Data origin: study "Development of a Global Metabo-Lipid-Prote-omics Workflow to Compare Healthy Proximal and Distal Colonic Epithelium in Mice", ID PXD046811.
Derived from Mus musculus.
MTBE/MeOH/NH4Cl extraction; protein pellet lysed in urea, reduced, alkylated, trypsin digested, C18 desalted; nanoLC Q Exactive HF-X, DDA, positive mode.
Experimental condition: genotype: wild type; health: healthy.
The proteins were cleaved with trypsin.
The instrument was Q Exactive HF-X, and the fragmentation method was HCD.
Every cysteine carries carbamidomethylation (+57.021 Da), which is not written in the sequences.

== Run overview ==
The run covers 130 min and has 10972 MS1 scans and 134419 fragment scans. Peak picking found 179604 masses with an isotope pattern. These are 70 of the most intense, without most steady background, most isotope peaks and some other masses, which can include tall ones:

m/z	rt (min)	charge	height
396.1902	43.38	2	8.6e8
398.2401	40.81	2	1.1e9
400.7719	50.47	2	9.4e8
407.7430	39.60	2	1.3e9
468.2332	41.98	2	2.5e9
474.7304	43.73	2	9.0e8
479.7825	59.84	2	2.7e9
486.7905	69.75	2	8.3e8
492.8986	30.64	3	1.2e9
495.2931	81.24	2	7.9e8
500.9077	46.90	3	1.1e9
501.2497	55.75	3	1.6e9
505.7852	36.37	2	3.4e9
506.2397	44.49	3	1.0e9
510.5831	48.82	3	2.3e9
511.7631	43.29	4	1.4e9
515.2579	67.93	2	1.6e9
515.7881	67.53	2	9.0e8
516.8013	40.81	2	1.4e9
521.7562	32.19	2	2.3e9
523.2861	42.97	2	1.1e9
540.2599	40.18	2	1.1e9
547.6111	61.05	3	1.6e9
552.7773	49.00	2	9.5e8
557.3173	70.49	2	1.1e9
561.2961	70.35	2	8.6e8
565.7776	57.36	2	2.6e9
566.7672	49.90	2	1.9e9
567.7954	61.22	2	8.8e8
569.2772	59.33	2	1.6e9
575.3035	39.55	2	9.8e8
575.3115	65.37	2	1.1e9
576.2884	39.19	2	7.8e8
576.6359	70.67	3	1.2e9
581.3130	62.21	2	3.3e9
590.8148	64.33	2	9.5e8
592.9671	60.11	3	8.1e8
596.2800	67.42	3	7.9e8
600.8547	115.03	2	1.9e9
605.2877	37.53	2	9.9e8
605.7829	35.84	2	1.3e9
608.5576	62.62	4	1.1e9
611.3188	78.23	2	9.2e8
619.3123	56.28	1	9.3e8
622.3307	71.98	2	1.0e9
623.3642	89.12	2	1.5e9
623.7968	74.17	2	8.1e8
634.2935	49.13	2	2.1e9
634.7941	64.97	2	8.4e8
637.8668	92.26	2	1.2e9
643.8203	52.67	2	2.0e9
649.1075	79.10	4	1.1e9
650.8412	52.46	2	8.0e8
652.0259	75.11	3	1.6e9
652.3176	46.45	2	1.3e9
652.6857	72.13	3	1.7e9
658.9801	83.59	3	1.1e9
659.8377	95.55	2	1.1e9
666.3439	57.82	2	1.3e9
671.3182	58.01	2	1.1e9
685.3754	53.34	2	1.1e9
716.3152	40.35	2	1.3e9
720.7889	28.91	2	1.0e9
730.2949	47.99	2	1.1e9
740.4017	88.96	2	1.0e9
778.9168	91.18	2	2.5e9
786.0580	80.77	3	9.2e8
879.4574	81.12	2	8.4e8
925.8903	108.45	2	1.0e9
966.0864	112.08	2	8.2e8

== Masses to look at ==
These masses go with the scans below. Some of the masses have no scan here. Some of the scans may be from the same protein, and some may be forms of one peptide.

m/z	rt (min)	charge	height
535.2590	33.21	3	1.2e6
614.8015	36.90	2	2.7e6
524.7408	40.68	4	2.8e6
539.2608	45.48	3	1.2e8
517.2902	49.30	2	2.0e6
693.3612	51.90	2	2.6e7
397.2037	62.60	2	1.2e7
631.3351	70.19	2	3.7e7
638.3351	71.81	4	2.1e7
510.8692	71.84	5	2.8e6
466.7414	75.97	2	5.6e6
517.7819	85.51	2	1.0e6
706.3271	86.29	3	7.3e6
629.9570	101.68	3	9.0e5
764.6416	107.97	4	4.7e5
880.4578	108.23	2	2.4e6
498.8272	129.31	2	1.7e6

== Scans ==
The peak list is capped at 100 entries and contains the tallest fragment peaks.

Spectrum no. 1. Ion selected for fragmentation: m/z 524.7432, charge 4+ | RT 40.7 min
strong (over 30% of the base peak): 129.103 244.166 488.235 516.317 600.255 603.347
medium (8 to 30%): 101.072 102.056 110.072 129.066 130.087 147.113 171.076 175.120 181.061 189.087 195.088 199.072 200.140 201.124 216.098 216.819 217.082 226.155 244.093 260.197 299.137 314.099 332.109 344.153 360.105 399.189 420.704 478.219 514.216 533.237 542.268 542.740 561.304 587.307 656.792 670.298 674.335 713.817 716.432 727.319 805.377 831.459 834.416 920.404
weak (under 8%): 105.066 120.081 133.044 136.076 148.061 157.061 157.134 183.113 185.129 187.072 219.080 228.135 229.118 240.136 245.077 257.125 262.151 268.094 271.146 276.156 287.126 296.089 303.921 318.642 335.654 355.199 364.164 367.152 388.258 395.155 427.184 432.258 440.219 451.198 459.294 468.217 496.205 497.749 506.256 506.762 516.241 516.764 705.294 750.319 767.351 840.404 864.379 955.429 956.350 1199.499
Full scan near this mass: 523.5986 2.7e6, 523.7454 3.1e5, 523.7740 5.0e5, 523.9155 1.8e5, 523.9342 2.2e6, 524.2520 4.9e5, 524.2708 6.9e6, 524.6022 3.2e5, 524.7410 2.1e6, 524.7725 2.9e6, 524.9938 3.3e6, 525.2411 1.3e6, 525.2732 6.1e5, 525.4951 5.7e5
Proposed sequence: QKNNGQNLDEDLGHCEPK (confidence 99%)
From: GrpE protein homolog 1, mitochondrial (Grpel1, Q99LP6)
Matched peaks: {"a1": 101.072, "Imm-E": 102.056, "Imm-H": 110.072, "b2-H2O++": 120.081, "y1-H2O": 129.103, "y1-NH3": 130.087, "Imm-C(cam)": 133.044, "y1": 147.113, "y2-H2O": 226.155, "b2-NH3": 240.136, "y2": 244.166, "y5++": 335.654, "y3-H2O": 355.199, "internal DED": 360.105, "y6++": 364.164, "y7++": 420.704, "b4-NH3": 468.217, "y8++": 478.219, "y4": 533.237, "b5": 542.268, "y9++": 542.740, "y10++": 600.255, "y11++": 656.792, "y5": 670.298, "y12++": 713.817, "y6": 727.319, "b7-NH3": 767.351, "y7": 840.404, "y16++": 920.404, "y8": 955.429, "y10": 1199.499}
Another precursor seems to contribute: ESDLSGAQIK, charge 2, m/z 524.27; its peaks: b2 217.082, y2 260.197, b3 332.109, y3 388.258, y4 459.294, y5 516.317, y6 603.347, y7 716.432, y8 831.459

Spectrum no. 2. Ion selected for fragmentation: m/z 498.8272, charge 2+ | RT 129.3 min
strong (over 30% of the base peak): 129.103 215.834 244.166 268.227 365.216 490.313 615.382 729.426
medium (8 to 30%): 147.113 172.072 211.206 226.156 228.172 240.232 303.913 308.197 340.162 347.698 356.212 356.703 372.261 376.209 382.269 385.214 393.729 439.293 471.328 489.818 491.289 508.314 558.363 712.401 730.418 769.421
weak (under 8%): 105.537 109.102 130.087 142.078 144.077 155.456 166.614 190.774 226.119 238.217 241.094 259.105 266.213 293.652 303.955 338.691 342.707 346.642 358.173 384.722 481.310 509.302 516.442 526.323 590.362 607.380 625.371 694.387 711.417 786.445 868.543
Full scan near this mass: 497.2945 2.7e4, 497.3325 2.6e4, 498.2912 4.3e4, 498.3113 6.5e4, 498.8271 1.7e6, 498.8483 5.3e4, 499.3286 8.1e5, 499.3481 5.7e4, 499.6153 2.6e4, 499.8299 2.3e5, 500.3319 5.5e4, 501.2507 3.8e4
Proposed sequence: [+210.1984]-GNGSVKPK (confidence 90%)
From: cGMP-dependent protein kinase 2 (Prkg2, Q61410)
Matched peaks: {"y1-H2O": 129.103, "y1-NH3": 130.087, "internal NG-CO": 144.077, "y1": 147.113, "internal NG": 172.072, "y2-H2O": 226.156, "internal VK": 228.172, "a1": 240.232, "internal NGS-H2O": 241.094, "y2": 244.166, "internal NGS": 259.105, "b1": 268.227, "y6++": 308.197, "y7-H2O++": 356.212, "y7-NH3++": 356.703, "internal NGSV": 358.173, "y7++": 365.216, "y3": 372.261, "b2": 382.269, "b3": 439.293, "y4": 471.328, "p-H2O++": 489.818, "p-NH3++": 490.313, "b4-H2O": 508.314, "b4-NH3": 509.302, "b4": 526.323, "y5": 558.363, "b5-H2O": 607.380, "y6": 615.382, "y7-H2O": 711.417, "y7-NH3": 712.401, "y7": 729.426}

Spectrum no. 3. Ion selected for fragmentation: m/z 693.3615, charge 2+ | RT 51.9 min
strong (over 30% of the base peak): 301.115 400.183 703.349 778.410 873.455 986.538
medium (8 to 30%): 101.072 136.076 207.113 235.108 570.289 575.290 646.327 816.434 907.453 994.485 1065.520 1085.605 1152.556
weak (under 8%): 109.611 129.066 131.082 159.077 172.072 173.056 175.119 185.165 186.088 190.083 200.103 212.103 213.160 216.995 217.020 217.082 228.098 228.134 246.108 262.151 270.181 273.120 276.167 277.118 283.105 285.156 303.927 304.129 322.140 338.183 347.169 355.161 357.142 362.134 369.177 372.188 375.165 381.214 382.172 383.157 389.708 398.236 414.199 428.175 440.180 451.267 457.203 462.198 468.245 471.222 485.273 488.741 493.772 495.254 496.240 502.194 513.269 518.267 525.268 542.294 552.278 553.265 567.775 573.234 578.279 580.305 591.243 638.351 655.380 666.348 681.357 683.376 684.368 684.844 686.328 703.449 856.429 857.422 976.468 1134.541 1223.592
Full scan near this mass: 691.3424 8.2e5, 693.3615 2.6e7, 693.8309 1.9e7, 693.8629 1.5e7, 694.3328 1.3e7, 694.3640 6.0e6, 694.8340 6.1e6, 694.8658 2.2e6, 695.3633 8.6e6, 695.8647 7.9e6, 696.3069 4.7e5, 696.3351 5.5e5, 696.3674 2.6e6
Proposed sequence: DGQVIGIGAGQQSR (confidence 99%)
From: Bifunctional purine biosynthesis protein ATIC (Atic, Q9CWJ9)
Matched peaks: {"Imm-Q": 101.072, "internal GA": 129.066, "b2": 173.056, "y1": 175.119, "internal VI-CO": 185.165, "internal GQ": 186.088, "internal VI": 213.160, "internal QV": 228.134, "y2": 262.151, "internal VIG": 270.181, "a3": 273.120, "b3-H2O": 283.105, "internal GQV": 285.156, "b3": 301.115, "a4": 372.188, "b4-H2O": 382.172, "b4-NH3": 383.157, "b4": 400.183, "a5": 485.273, "y10++": 493.772, "b5-H2O": 495.254, "b5-NH3": 496.240, "b5": 513.269, "y4": 518.267, "a6": 542.294, "b6-H2O": 552.278, "b6-NH3": 553.265, "b6": 570.289, "y5": 575.290, "y6": 646.327, "a7": 655.380, "b7-NH3": 666.348, "b7": 683.376, "p-NH3++": 684.844, "y7-NH3": 686.328, "y7": 703.349, "y8": 816.434, "y9-NH3": 856.429, "y9": 873.455, "y10": 986.538, "y11": 1085.605}
Another precursor seems to contribute: YASASEPTEIYR, charge 2, m/z 693.83; its peaks: b2 235.108, b3 322.140, y2 338.183, y3 451.267, y4 580.305, y5 681.357, y6 778.410, y7 907.453, y8 994.485, y9 1065.520, y10 1152.556, y11 1223.592

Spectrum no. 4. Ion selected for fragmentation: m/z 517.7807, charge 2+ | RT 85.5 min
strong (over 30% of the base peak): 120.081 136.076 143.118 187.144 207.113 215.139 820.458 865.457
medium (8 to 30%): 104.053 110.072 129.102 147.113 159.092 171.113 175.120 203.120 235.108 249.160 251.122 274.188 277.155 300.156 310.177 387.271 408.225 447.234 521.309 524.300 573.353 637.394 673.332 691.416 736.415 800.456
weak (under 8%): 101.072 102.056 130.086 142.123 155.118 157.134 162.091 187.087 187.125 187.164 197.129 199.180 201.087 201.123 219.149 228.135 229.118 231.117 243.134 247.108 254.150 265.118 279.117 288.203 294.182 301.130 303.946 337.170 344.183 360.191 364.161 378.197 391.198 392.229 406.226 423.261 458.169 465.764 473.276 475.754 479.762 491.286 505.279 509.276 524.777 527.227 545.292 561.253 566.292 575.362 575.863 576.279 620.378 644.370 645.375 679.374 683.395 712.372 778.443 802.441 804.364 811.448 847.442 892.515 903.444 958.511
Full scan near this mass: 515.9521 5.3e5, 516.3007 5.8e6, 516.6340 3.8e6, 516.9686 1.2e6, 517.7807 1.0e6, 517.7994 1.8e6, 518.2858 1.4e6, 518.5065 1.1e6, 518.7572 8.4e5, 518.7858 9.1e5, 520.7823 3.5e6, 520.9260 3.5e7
Proposed sequence: SFYLTLYK (confidence 99%)
From: Ribosome quality control complex subunit TCF25 (Tcf25, Q8R3L2)
Matched peaks: {"Imm-F": 120.081, "y1-H2O": 129.102, "y1-NH3": 130.086, "Imm-Y": 136.076, "y1": 147.113, "a2": 207.113, "b2": 235.108, "y2": 310.177, "y3": 423.261, "internal YLTL": 491.286, "y5": 637.394, "y6": 800.456}
Another precursor seems to contribute: TLEAVLNFK, charge 2, m/z 517.80; its peaks: b2 215.139, y2 294.182, b3 344.183, y3 408.225, y4 521.309, y5 620.378, y6 691.416, y7 820.458

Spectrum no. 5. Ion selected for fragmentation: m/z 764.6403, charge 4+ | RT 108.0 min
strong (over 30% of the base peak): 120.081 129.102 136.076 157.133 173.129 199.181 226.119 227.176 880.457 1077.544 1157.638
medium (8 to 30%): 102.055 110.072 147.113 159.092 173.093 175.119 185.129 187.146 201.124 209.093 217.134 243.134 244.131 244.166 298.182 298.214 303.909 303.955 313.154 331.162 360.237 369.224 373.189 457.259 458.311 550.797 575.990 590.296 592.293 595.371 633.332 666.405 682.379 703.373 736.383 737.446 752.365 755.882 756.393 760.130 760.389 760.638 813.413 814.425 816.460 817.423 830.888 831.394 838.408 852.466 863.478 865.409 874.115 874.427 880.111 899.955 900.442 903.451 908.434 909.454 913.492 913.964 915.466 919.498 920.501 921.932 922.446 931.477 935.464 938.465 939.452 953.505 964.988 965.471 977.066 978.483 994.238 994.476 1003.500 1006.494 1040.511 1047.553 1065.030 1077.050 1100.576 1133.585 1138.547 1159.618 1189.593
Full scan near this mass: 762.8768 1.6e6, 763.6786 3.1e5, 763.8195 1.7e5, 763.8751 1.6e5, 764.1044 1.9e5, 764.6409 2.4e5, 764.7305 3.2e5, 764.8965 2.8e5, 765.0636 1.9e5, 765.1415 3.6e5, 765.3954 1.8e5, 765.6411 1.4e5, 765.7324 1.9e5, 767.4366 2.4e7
Proposed sequence: DKSSPFQLFGSPHGEDLLFTDAAHGLLR (confidence 99%)
From: Inhibitor of carbonic anhydrase (Inhca, Q9DBD0)
Matched peaks: {"Imm-E": 102.055, "Imm-H": 110.072, "Imm-F": 120.081, "y1": 175.119, "b2-H2O": 226.119, "b2": 244.131, "y5++": 298.182, "b3-H2O": 313.154, "b3": 331.162, "y7++": 369.224, "internal PFQ": 373.189, "y4": 458.311, "y10++": 550.797, "y5": 595.371, "y6": 666.405, "y7": 737.446, "p-H2O++++": 760.130, "p-NH3++++": 760.389, "p-NH3++++ isotope": 760.638, "y15++": 814.425, "y8": 852.466, "b16++": 865.409, "y16-NH3++": 874.427, "y24+++": 880.111, "b8": 903.451, "b17++": 921.932, "y17++": 931.477, "y9": 953.505, "b18++": 978.483, "y19++": 1003.500, "y20++": 1077.050, "y20++ isotope": 1077.544, "y10": 1100.576, "y21++": 1133.585}

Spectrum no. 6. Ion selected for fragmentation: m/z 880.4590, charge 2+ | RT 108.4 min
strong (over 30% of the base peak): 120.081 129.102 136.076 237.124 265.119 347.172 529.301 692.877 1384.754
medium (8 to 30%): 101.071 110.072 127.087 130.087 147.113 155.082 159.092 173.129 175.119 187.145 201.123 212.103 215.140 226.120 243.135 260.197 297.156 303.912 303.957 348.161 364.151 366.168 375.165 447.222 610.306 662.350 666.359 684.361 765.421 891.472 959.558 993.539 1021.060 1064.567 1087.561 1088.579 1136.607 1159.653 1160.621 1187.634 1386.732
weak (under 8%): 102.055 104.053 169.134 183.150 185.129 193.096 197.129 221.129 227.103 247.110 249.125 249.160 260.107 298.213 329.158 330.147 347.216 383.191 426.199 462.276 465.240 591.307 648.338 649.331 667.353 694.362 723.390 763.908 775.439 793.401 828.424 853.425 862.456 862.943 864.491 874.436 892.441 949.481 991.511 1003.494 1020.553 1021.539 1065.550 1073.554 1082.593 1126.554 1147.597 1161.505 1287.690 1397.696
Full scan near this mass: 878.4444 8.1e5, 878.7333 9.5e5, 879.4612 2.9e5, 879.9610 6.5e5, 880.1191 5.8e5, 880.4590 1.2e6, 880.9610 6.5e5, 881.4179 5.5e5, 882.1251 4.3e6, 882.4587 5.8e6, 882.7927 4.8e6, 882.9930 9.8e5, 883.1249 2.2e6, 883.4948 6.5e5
Proposed sequence: no confident match
A peptide near this m/z would explain some peaks: TYTVYLELEKDFAAEVVHPGDLK, charge 3, m/z 879.79; its peaks: y1 147.113, y2 260.197, b2 265.119, b3 366.168, y5 529.301, y6 666.359, y7 765.421, y8 864.491, y9 993.539, y10 1064.567

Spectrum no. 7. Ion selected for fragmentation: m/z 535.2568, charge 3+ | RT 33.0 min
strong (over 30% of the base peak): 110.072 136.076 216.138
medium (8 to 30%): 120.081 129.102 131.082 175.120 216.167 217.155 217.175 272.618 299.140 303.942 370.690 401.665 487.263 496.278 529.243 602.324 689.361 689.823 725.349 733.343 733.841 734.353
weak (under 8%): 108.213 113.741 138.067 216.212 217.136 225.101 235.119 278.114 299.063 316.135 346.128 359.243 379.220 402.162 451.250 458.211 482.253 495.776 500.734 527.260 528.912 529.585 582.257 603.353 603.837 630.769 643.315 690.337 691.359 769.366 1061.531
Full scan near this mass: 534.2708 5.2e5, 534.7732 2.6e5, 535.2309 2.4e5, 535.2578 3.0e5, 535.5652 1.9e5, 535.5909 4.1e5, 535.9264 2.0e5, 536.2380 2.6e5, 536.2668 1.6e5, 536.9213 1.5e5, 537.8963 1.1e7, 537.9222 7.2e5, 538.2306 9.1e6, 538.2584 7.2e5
Proposed sequence: HPDGHSGNLSNEALR (confidence 99%)
From: cGMP-dependent protein kinase 2 (Prkg2, Q61410)
Matched peaks: {"Imm-H": 110.072, "y1": 175.120, "b2": 235.119, "b5++": 272.618, "b6++": 316.135, "y3": 359.243, "b8++": 401.665, "internal SNEA": 402.162, "b9++": 458.211, "y9++": 487.263, "p-NH3+++": 529.585, "y5": 602.324, "y6": 689.361, "y14-NH3++": 725.349, "y14++": 733.841}

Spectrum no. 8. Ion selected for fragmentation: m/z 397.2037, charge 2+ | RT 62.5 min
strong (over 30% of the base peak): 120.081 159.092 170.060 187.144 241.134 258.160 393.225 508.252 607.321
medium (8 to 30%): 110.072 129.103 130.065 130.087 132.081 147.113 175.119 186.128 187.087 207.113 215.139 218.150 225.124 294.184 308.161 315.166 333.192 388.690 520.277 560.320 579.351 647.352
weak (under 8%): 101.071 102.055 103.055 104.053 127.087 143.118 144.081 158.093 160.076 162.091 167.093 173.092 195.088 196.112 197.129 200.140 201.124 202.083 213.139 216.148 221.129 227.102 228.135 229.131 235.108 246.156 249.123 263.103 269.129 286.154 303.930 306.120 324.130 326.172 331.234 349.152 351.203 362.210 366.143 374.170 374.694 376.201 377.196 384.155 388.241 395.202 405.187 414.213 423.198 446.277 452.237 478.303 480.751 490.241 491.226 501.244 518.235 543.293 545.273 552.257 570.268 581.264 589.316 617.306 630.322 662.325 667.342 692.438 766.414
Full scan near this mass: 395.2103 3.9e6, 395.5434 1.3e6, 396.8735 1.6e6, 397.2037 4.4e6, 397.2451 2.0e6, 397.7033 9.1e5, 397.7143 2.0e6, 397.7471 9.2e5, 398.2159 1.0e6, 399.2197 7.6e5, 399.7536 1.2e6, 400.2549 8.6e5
Proposed sequence: none found

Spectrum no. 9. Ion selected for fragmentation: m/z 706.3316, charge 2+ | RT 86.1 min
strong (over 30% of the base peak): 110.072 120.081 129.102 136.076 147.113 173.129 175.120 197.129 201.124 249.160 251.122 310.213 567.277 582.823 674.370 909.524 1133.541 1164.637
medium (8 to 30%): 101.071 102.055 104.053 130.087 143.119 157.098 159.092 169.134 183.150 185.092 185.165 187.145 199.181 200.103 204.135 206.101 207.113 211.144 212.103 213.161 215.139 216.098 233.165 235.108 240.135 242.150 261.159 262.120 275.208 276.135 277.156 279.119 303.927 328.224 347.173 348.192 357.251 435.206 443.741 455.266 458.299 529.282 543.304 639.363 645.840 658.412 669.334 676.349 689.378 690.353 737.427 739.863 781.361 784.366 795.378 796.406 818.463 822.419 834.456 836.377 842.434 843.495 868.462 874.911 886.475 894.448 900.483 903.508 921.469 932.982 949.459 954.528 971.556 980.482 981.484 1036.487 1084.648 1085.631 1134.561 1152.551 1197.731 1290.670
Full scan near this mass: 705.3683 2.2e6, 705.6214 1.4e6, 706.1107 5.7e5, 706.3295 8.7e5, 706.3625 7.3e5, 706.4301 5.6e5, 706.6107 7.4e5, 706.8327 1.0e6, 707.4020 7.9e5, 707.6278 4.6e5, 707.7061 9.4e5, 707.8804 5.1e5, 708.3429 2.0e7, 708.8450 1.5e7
Proposed sequence: MFPSLCQLCAGK (confidence 99%)
From: Inhibitor of carbonic anhydrase (Inhca, Q9DBD0)
Matched peaks: {"Imm-Q": 101.071, "Imm-M": 104.053, "Imm-F": 120.081, "y1-H2O": 129.102, "y1-NH3": 130.087, "y1": 147.113, "y2": 204.135, "a2": 251.122, "b2": 279.119, "y4": 435.206, "y10++": 567.277, "y6": 676.349, "y7": 836.377, "y8": 949.459, "y9": 1036.487, "y10": 1133.541}
Another precursor seems to contribute: ITILQNASITPIK, charge 2, m/z 706.43; its peaks: b2 215.139, b3 328.224, y3 357.251, y4 458.299, y6 658.412, y8 843.495, y9 971.556

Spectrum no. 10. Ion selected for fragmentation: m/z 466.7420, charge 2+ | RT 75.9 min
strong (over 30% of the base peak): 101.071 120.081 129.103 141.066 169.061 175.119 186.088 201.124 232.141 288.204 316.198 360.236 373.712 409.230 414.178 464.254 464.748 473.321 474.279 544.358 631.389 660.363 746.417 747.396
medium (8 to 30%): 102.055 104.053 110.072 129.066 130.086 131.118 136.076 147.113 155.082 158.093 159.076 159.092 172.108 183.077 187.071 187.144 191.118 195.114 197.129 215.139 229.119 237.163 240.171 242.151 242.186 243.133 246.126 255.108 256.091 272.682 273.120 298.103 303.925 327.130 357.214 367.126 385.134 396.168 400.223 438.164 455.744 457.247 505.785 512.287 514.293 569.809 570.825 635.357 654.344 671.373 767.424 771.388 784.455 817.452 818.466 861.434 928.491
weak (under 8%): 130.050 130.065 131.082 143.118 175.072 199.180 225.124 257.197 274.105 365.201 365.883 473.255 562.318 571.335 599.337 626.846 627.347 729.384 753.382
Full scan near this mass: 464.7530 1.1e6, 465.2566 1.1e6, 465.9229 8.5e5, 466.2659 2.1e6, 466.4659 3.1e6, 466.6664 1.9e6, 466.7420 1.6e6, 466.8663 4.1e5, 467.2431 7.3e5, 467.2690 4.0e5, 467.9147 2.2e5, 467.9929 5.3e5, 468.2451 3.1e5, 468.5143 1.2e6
Proposed sequence: ANSWWLR (confidence 99%)
From: Bifunctional purine biosynthesis protein ATIC (Atic, Q9CWJ9)
Matched peaks: {"a2": 158.093, "Imm-W": 159.092, "b2-NH3": 169.061, "y1": 175.119, "b2": 186.088, "b3-H2O": 255.108, "b3-NH3": 256.091, "b3": 273.120, "y2": 288.204, "y3": 474.279, "y4": 660.363, "y5-H2O": 729.384, "y5": 747.396, "y6": 861.434}

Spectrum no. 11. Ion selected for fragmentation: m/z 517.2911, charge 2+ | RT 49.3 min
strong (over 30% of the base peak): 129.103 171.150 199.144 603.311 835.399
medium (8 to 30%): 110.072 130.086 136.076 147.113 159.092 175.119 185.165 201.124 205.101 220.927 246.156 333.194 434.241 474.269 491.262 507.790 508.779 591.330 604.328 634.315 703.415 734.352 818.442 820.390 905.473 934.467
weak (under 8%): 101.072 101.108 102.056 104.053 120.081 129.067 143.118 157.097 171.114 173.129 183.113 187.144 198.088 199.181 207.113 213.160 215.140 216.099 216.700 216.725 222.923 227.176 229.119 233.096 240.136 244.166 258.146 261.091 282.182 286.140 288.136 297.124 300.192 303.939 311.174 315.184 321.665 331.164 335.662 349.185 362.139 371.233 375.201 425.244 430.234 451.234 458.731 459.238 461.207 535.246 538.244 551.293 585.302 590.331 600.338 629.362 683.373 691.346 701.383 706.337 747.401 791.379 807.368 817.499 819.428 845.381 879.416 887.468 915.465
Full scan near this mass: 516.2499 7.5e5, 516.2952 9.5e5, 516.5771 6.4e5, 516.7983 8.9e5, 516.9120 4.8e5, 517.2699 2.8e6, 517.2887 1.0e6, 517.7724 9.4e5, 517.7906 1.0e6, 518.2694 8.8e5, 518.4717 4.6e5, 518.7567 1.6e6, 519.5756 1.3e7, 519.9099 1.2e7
Proposed sequence: KSDVGITWK (confidence 90%)
From: Inhibitor of carbonic anhydrase (Inhca, Q9DBD0)
Matched peaks: {"a1": 101.108, "y1-H2O": 129.103, "y1-NH3": 130.086, "y1": 147.113, "Imm-W": 159.092, "y2-H2O": 315.184, "b3": 331.164, "y2": 333.194, "b4": 430.234, "y3": 434.241, "p-NH3++": 508.779, "b6": 600.338, "b7-H2O": 683.373, "b7": 701.383, "y6": 703.415, "y7": 818.442, "b8": 887.468, "y8": 905.473}
Another precursor seems to contribute: VVTMEVEAR, charge 2, m/z 517.27; its peaks: y1 175.119, b2 199.144, y2 246.156, b3 300.192, y3 375.201, y4 474.269, y5 603.311, y6 734.352, y7 835.399, y8 934.467

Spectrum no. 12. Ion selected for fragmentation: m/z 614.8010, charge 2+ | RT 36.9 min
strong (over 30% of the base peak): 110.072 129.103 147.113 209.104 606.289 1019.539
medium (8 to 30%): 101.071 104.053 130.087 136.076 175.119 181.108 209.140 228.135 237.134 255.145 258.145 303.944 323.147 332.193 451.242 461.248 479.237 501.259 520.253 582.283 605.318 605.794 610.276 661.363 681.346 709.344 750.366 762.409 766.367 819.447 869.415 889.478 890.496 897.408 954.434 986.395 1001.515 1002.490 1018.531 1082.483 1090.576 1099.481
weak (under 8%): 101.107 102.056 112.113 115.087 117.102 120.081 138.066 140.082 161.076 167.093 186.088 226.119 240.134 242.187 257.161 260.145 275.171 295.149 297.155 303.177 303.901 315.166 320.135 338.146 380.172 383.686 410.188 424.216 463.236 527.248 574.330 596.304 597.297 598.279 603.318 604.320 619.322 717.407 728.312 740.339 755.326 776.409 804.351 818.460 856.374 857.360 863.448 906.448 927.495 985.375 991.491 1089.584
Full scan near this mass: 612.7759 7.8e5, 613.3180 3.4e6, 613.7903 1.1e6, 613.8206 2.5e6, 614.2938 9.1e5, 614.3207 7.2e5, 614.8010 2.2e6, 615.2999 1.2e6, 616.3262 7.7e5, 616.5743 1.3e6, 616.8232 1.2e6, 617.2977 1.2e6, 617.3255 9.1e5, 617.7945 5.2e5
Proposed sequence: HCLAQGTWQK (confidence 90%)
From: Glucagon-like peptide 2 receptor (Glp2r, Q5IXF8)
Matched peaks: {"Imm-Q": 101.071, "Imm-K": 101.107, "Imm-H": 110.072, "y1-H2O": 129.103, "y1-NH3": 130.087, "y1": 147.113, "y2-H2O": 257.161, "y2-NH3": 258.145, "y2": 275.171, "y3": 461.248, "a5": 582.283, "p-H2O++": 605.794, "p-NH3++": 606.289, "b5": 610.276, "y5": 619.322, "b8": 954.434, "b9": 1082.483}

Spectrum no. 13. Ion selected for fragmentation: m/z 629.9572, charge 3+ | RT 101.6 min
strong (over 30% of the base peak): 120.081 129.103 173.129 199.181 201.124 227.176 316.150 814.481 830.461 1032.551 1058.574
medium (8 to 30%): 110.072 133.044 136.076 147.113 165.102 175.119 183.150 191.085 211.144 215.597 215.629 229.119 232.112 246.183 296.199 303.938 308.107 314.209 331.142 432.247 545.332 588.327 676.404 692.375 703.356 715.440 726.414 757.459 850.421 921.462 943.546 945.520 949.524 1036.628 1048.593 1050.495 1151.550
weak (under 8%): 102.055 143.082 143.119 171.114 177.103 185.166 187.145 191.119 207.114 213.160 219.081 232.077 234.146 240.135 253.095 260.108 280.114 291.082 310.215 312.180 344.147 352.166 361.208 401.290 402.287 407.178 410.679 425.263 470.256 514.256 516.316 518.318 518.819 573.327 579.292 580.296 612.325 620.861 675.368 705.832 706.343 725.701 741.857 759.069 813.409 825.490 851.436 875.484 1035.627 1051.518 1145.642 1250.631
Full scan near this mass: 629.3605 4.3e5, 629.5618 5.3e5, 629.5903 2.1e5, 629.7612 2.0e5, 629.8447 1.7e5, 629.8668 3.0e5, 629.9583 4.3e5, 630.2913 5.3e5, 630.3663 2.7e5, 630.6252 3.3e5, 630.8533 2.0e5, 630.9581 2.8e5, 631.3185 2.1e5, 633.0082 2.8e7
Proposed sequence: FCVACVTEAFDYLHR (confidence 99%)
From: a variant or close relative of cGMP-dependent protein kinase 2 (Prkg2, Q61410)
Matched peaks: {"Imm-E": 102.055, "Imm-H": 110.072, "Imm-F": 120.081, "Imm-C(cam)": 133.044, "Imm-Y": 136.076, "y1": 175.119, "a2": 280.114, "b2": 308.107, "y2": 312.180, "b3": 407.178, "y3": 425.263, "y4": 588.327, "y5": 703.356, "y11++": 705.832, "y6": 850.421, "y7": 921.462, "y8": 1050.495, "y9": 1151.550, "y10": 1250.631}
Another precursor seems to contribute: SLDLDGIIADVK, charge 2, m/z 629.85; its peaks: y1 147.113, b2 201.124, y2 246.183, b3 316.150, y3 361.208, y4 432.247, y5 545.332, y7 715.440, y8 830.461, y9 943.546, y10 1058.574

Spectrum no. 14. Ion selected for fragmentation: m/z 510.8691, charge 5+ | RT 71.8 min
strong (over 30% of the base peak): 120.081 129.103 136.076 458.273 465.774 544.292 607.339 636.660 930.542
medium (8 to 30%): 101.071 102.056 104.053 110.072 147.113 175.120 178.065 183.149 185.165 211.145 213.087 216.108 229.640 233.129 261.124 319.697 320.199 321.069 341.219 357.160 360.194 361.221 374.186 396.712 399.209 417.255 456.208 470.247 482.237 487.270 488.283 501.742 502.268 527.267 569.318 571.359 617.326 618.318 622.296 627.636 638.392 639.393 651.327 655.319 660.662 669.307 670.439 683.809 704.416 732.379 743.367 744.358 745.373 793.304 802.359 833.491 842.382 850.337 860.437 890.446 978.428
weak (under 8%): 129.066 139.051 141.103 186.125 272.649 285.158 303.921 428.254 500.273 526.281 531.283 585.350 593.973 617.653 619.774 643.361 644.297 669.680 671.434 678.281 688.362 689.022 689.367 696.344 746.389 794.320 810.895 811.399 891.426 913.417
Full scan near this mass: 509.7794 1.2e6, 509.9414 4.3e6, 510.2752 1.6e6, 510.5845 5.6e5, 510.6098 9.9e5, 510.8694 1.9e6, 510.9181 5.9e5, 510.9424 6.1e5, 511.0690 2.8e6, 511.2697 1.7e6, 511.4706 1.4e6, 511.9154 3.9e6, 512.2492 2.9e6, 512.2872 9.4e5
Proposed sequence: KMNLGVGAYRDDN[+0.9840]GKPYVLPSVR (confidence 90%)
From: Aspartate aminotransferase, mitochondrial (Got2, P05202)
Matched peaks: {"internal GA-CO": 101.071, "Imm-M": 104.053, "internal GA": 129.066, "Imm-Y": 136.076, "y1": 175.120, "internal LP-CO": 183.149, "internal GK": 186.125, "internal LP": 211.145, "y4++": 229.640, "internal PY-CO": 233.129, "internal PY": 261.124, "b5++": 272.649, "internal NLG": 285.158, "b3-NH3": 357.160, "internal PYV": 360.194, "y3": 361.221, "b3": 374.186, "y4": 458.273, "y8++": 465.774, "b4-NH3": 470.247, "b4": 487.270, "b5-H2O": 526.281, "b5-NH3": 527.267, "b5": 544.292, "y5": 571.359, "y15+++": 593.973, "y11-NH3++": 607.339, "y16+++": 617.653, "b17+++": 627.636, "y17+++": 636.660, "b6": 643.361, "b18+++": 660.662, "y18+++": 669.680, "b15++": 810.895, "b15++ isotope": 811.399, "y7": 833.491, "y8": 930.542}

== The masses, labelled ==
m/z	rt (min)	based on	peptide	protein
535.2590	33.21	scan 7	HPDGHSGNLSNEALR	Prkg2
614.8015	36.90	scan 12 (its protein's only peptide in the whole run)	HCLAQGTWQK	Glp2r (rests on one peptide)
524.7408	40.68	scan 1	QKNNGQNLDEDLGHCEPK	Grpel1
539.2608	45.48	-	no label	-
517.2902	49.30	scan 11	KSDVGITWK	Inhca
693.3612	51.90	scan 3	DGQVIGIGAGQQSR	Atic
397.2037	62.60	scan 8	no label	-
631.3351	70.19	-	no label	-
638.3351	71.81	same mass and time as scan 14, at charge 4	KMNLGVGAYRDDN[+0.9840]GKPYVLPSVR	Got2
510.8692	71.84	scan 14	KMNLGVGAYRDDN[+0.9840]GKPYVLPSVR	Got2
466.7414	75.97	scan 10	ANSWWLR	Atic
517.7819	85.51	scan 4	SFYLTLYK	Tcf25
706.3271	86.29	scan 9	MFPSLCQLCAGK	Inhca
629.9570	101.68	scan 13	FCVACVTEAFDYLHR	a variant or close relative of Prkg2
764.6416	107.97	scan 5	DKSSPFQLFGSPHGEDLLFTDAAHGLLR	Inhca
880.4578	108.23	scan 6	no label	-
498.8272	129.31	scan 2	[+210.1984]-GNGSVKPK	Prkg2

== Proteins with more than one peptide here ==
- Scans 2, 7 and 13: 3 peptides of cGMP-dependent protein kinase 2 (Prkg2, Q61410) or of its close relatives.
- Scans 3 and 10: 2 peptides of Bifunctional purine biosynthesis protein ATIC (Atic, Q9CWJ9). These scans cover residues 438-451 and 462-468 of its 592 residues.
- Scans 5, 9 and 11: 3 peptides of Inhibitor of carbonic anhydrase (Inhca, Q9DBD0). These scans cover residues 180-191, 296-323 and 454-462 of its 700 residues.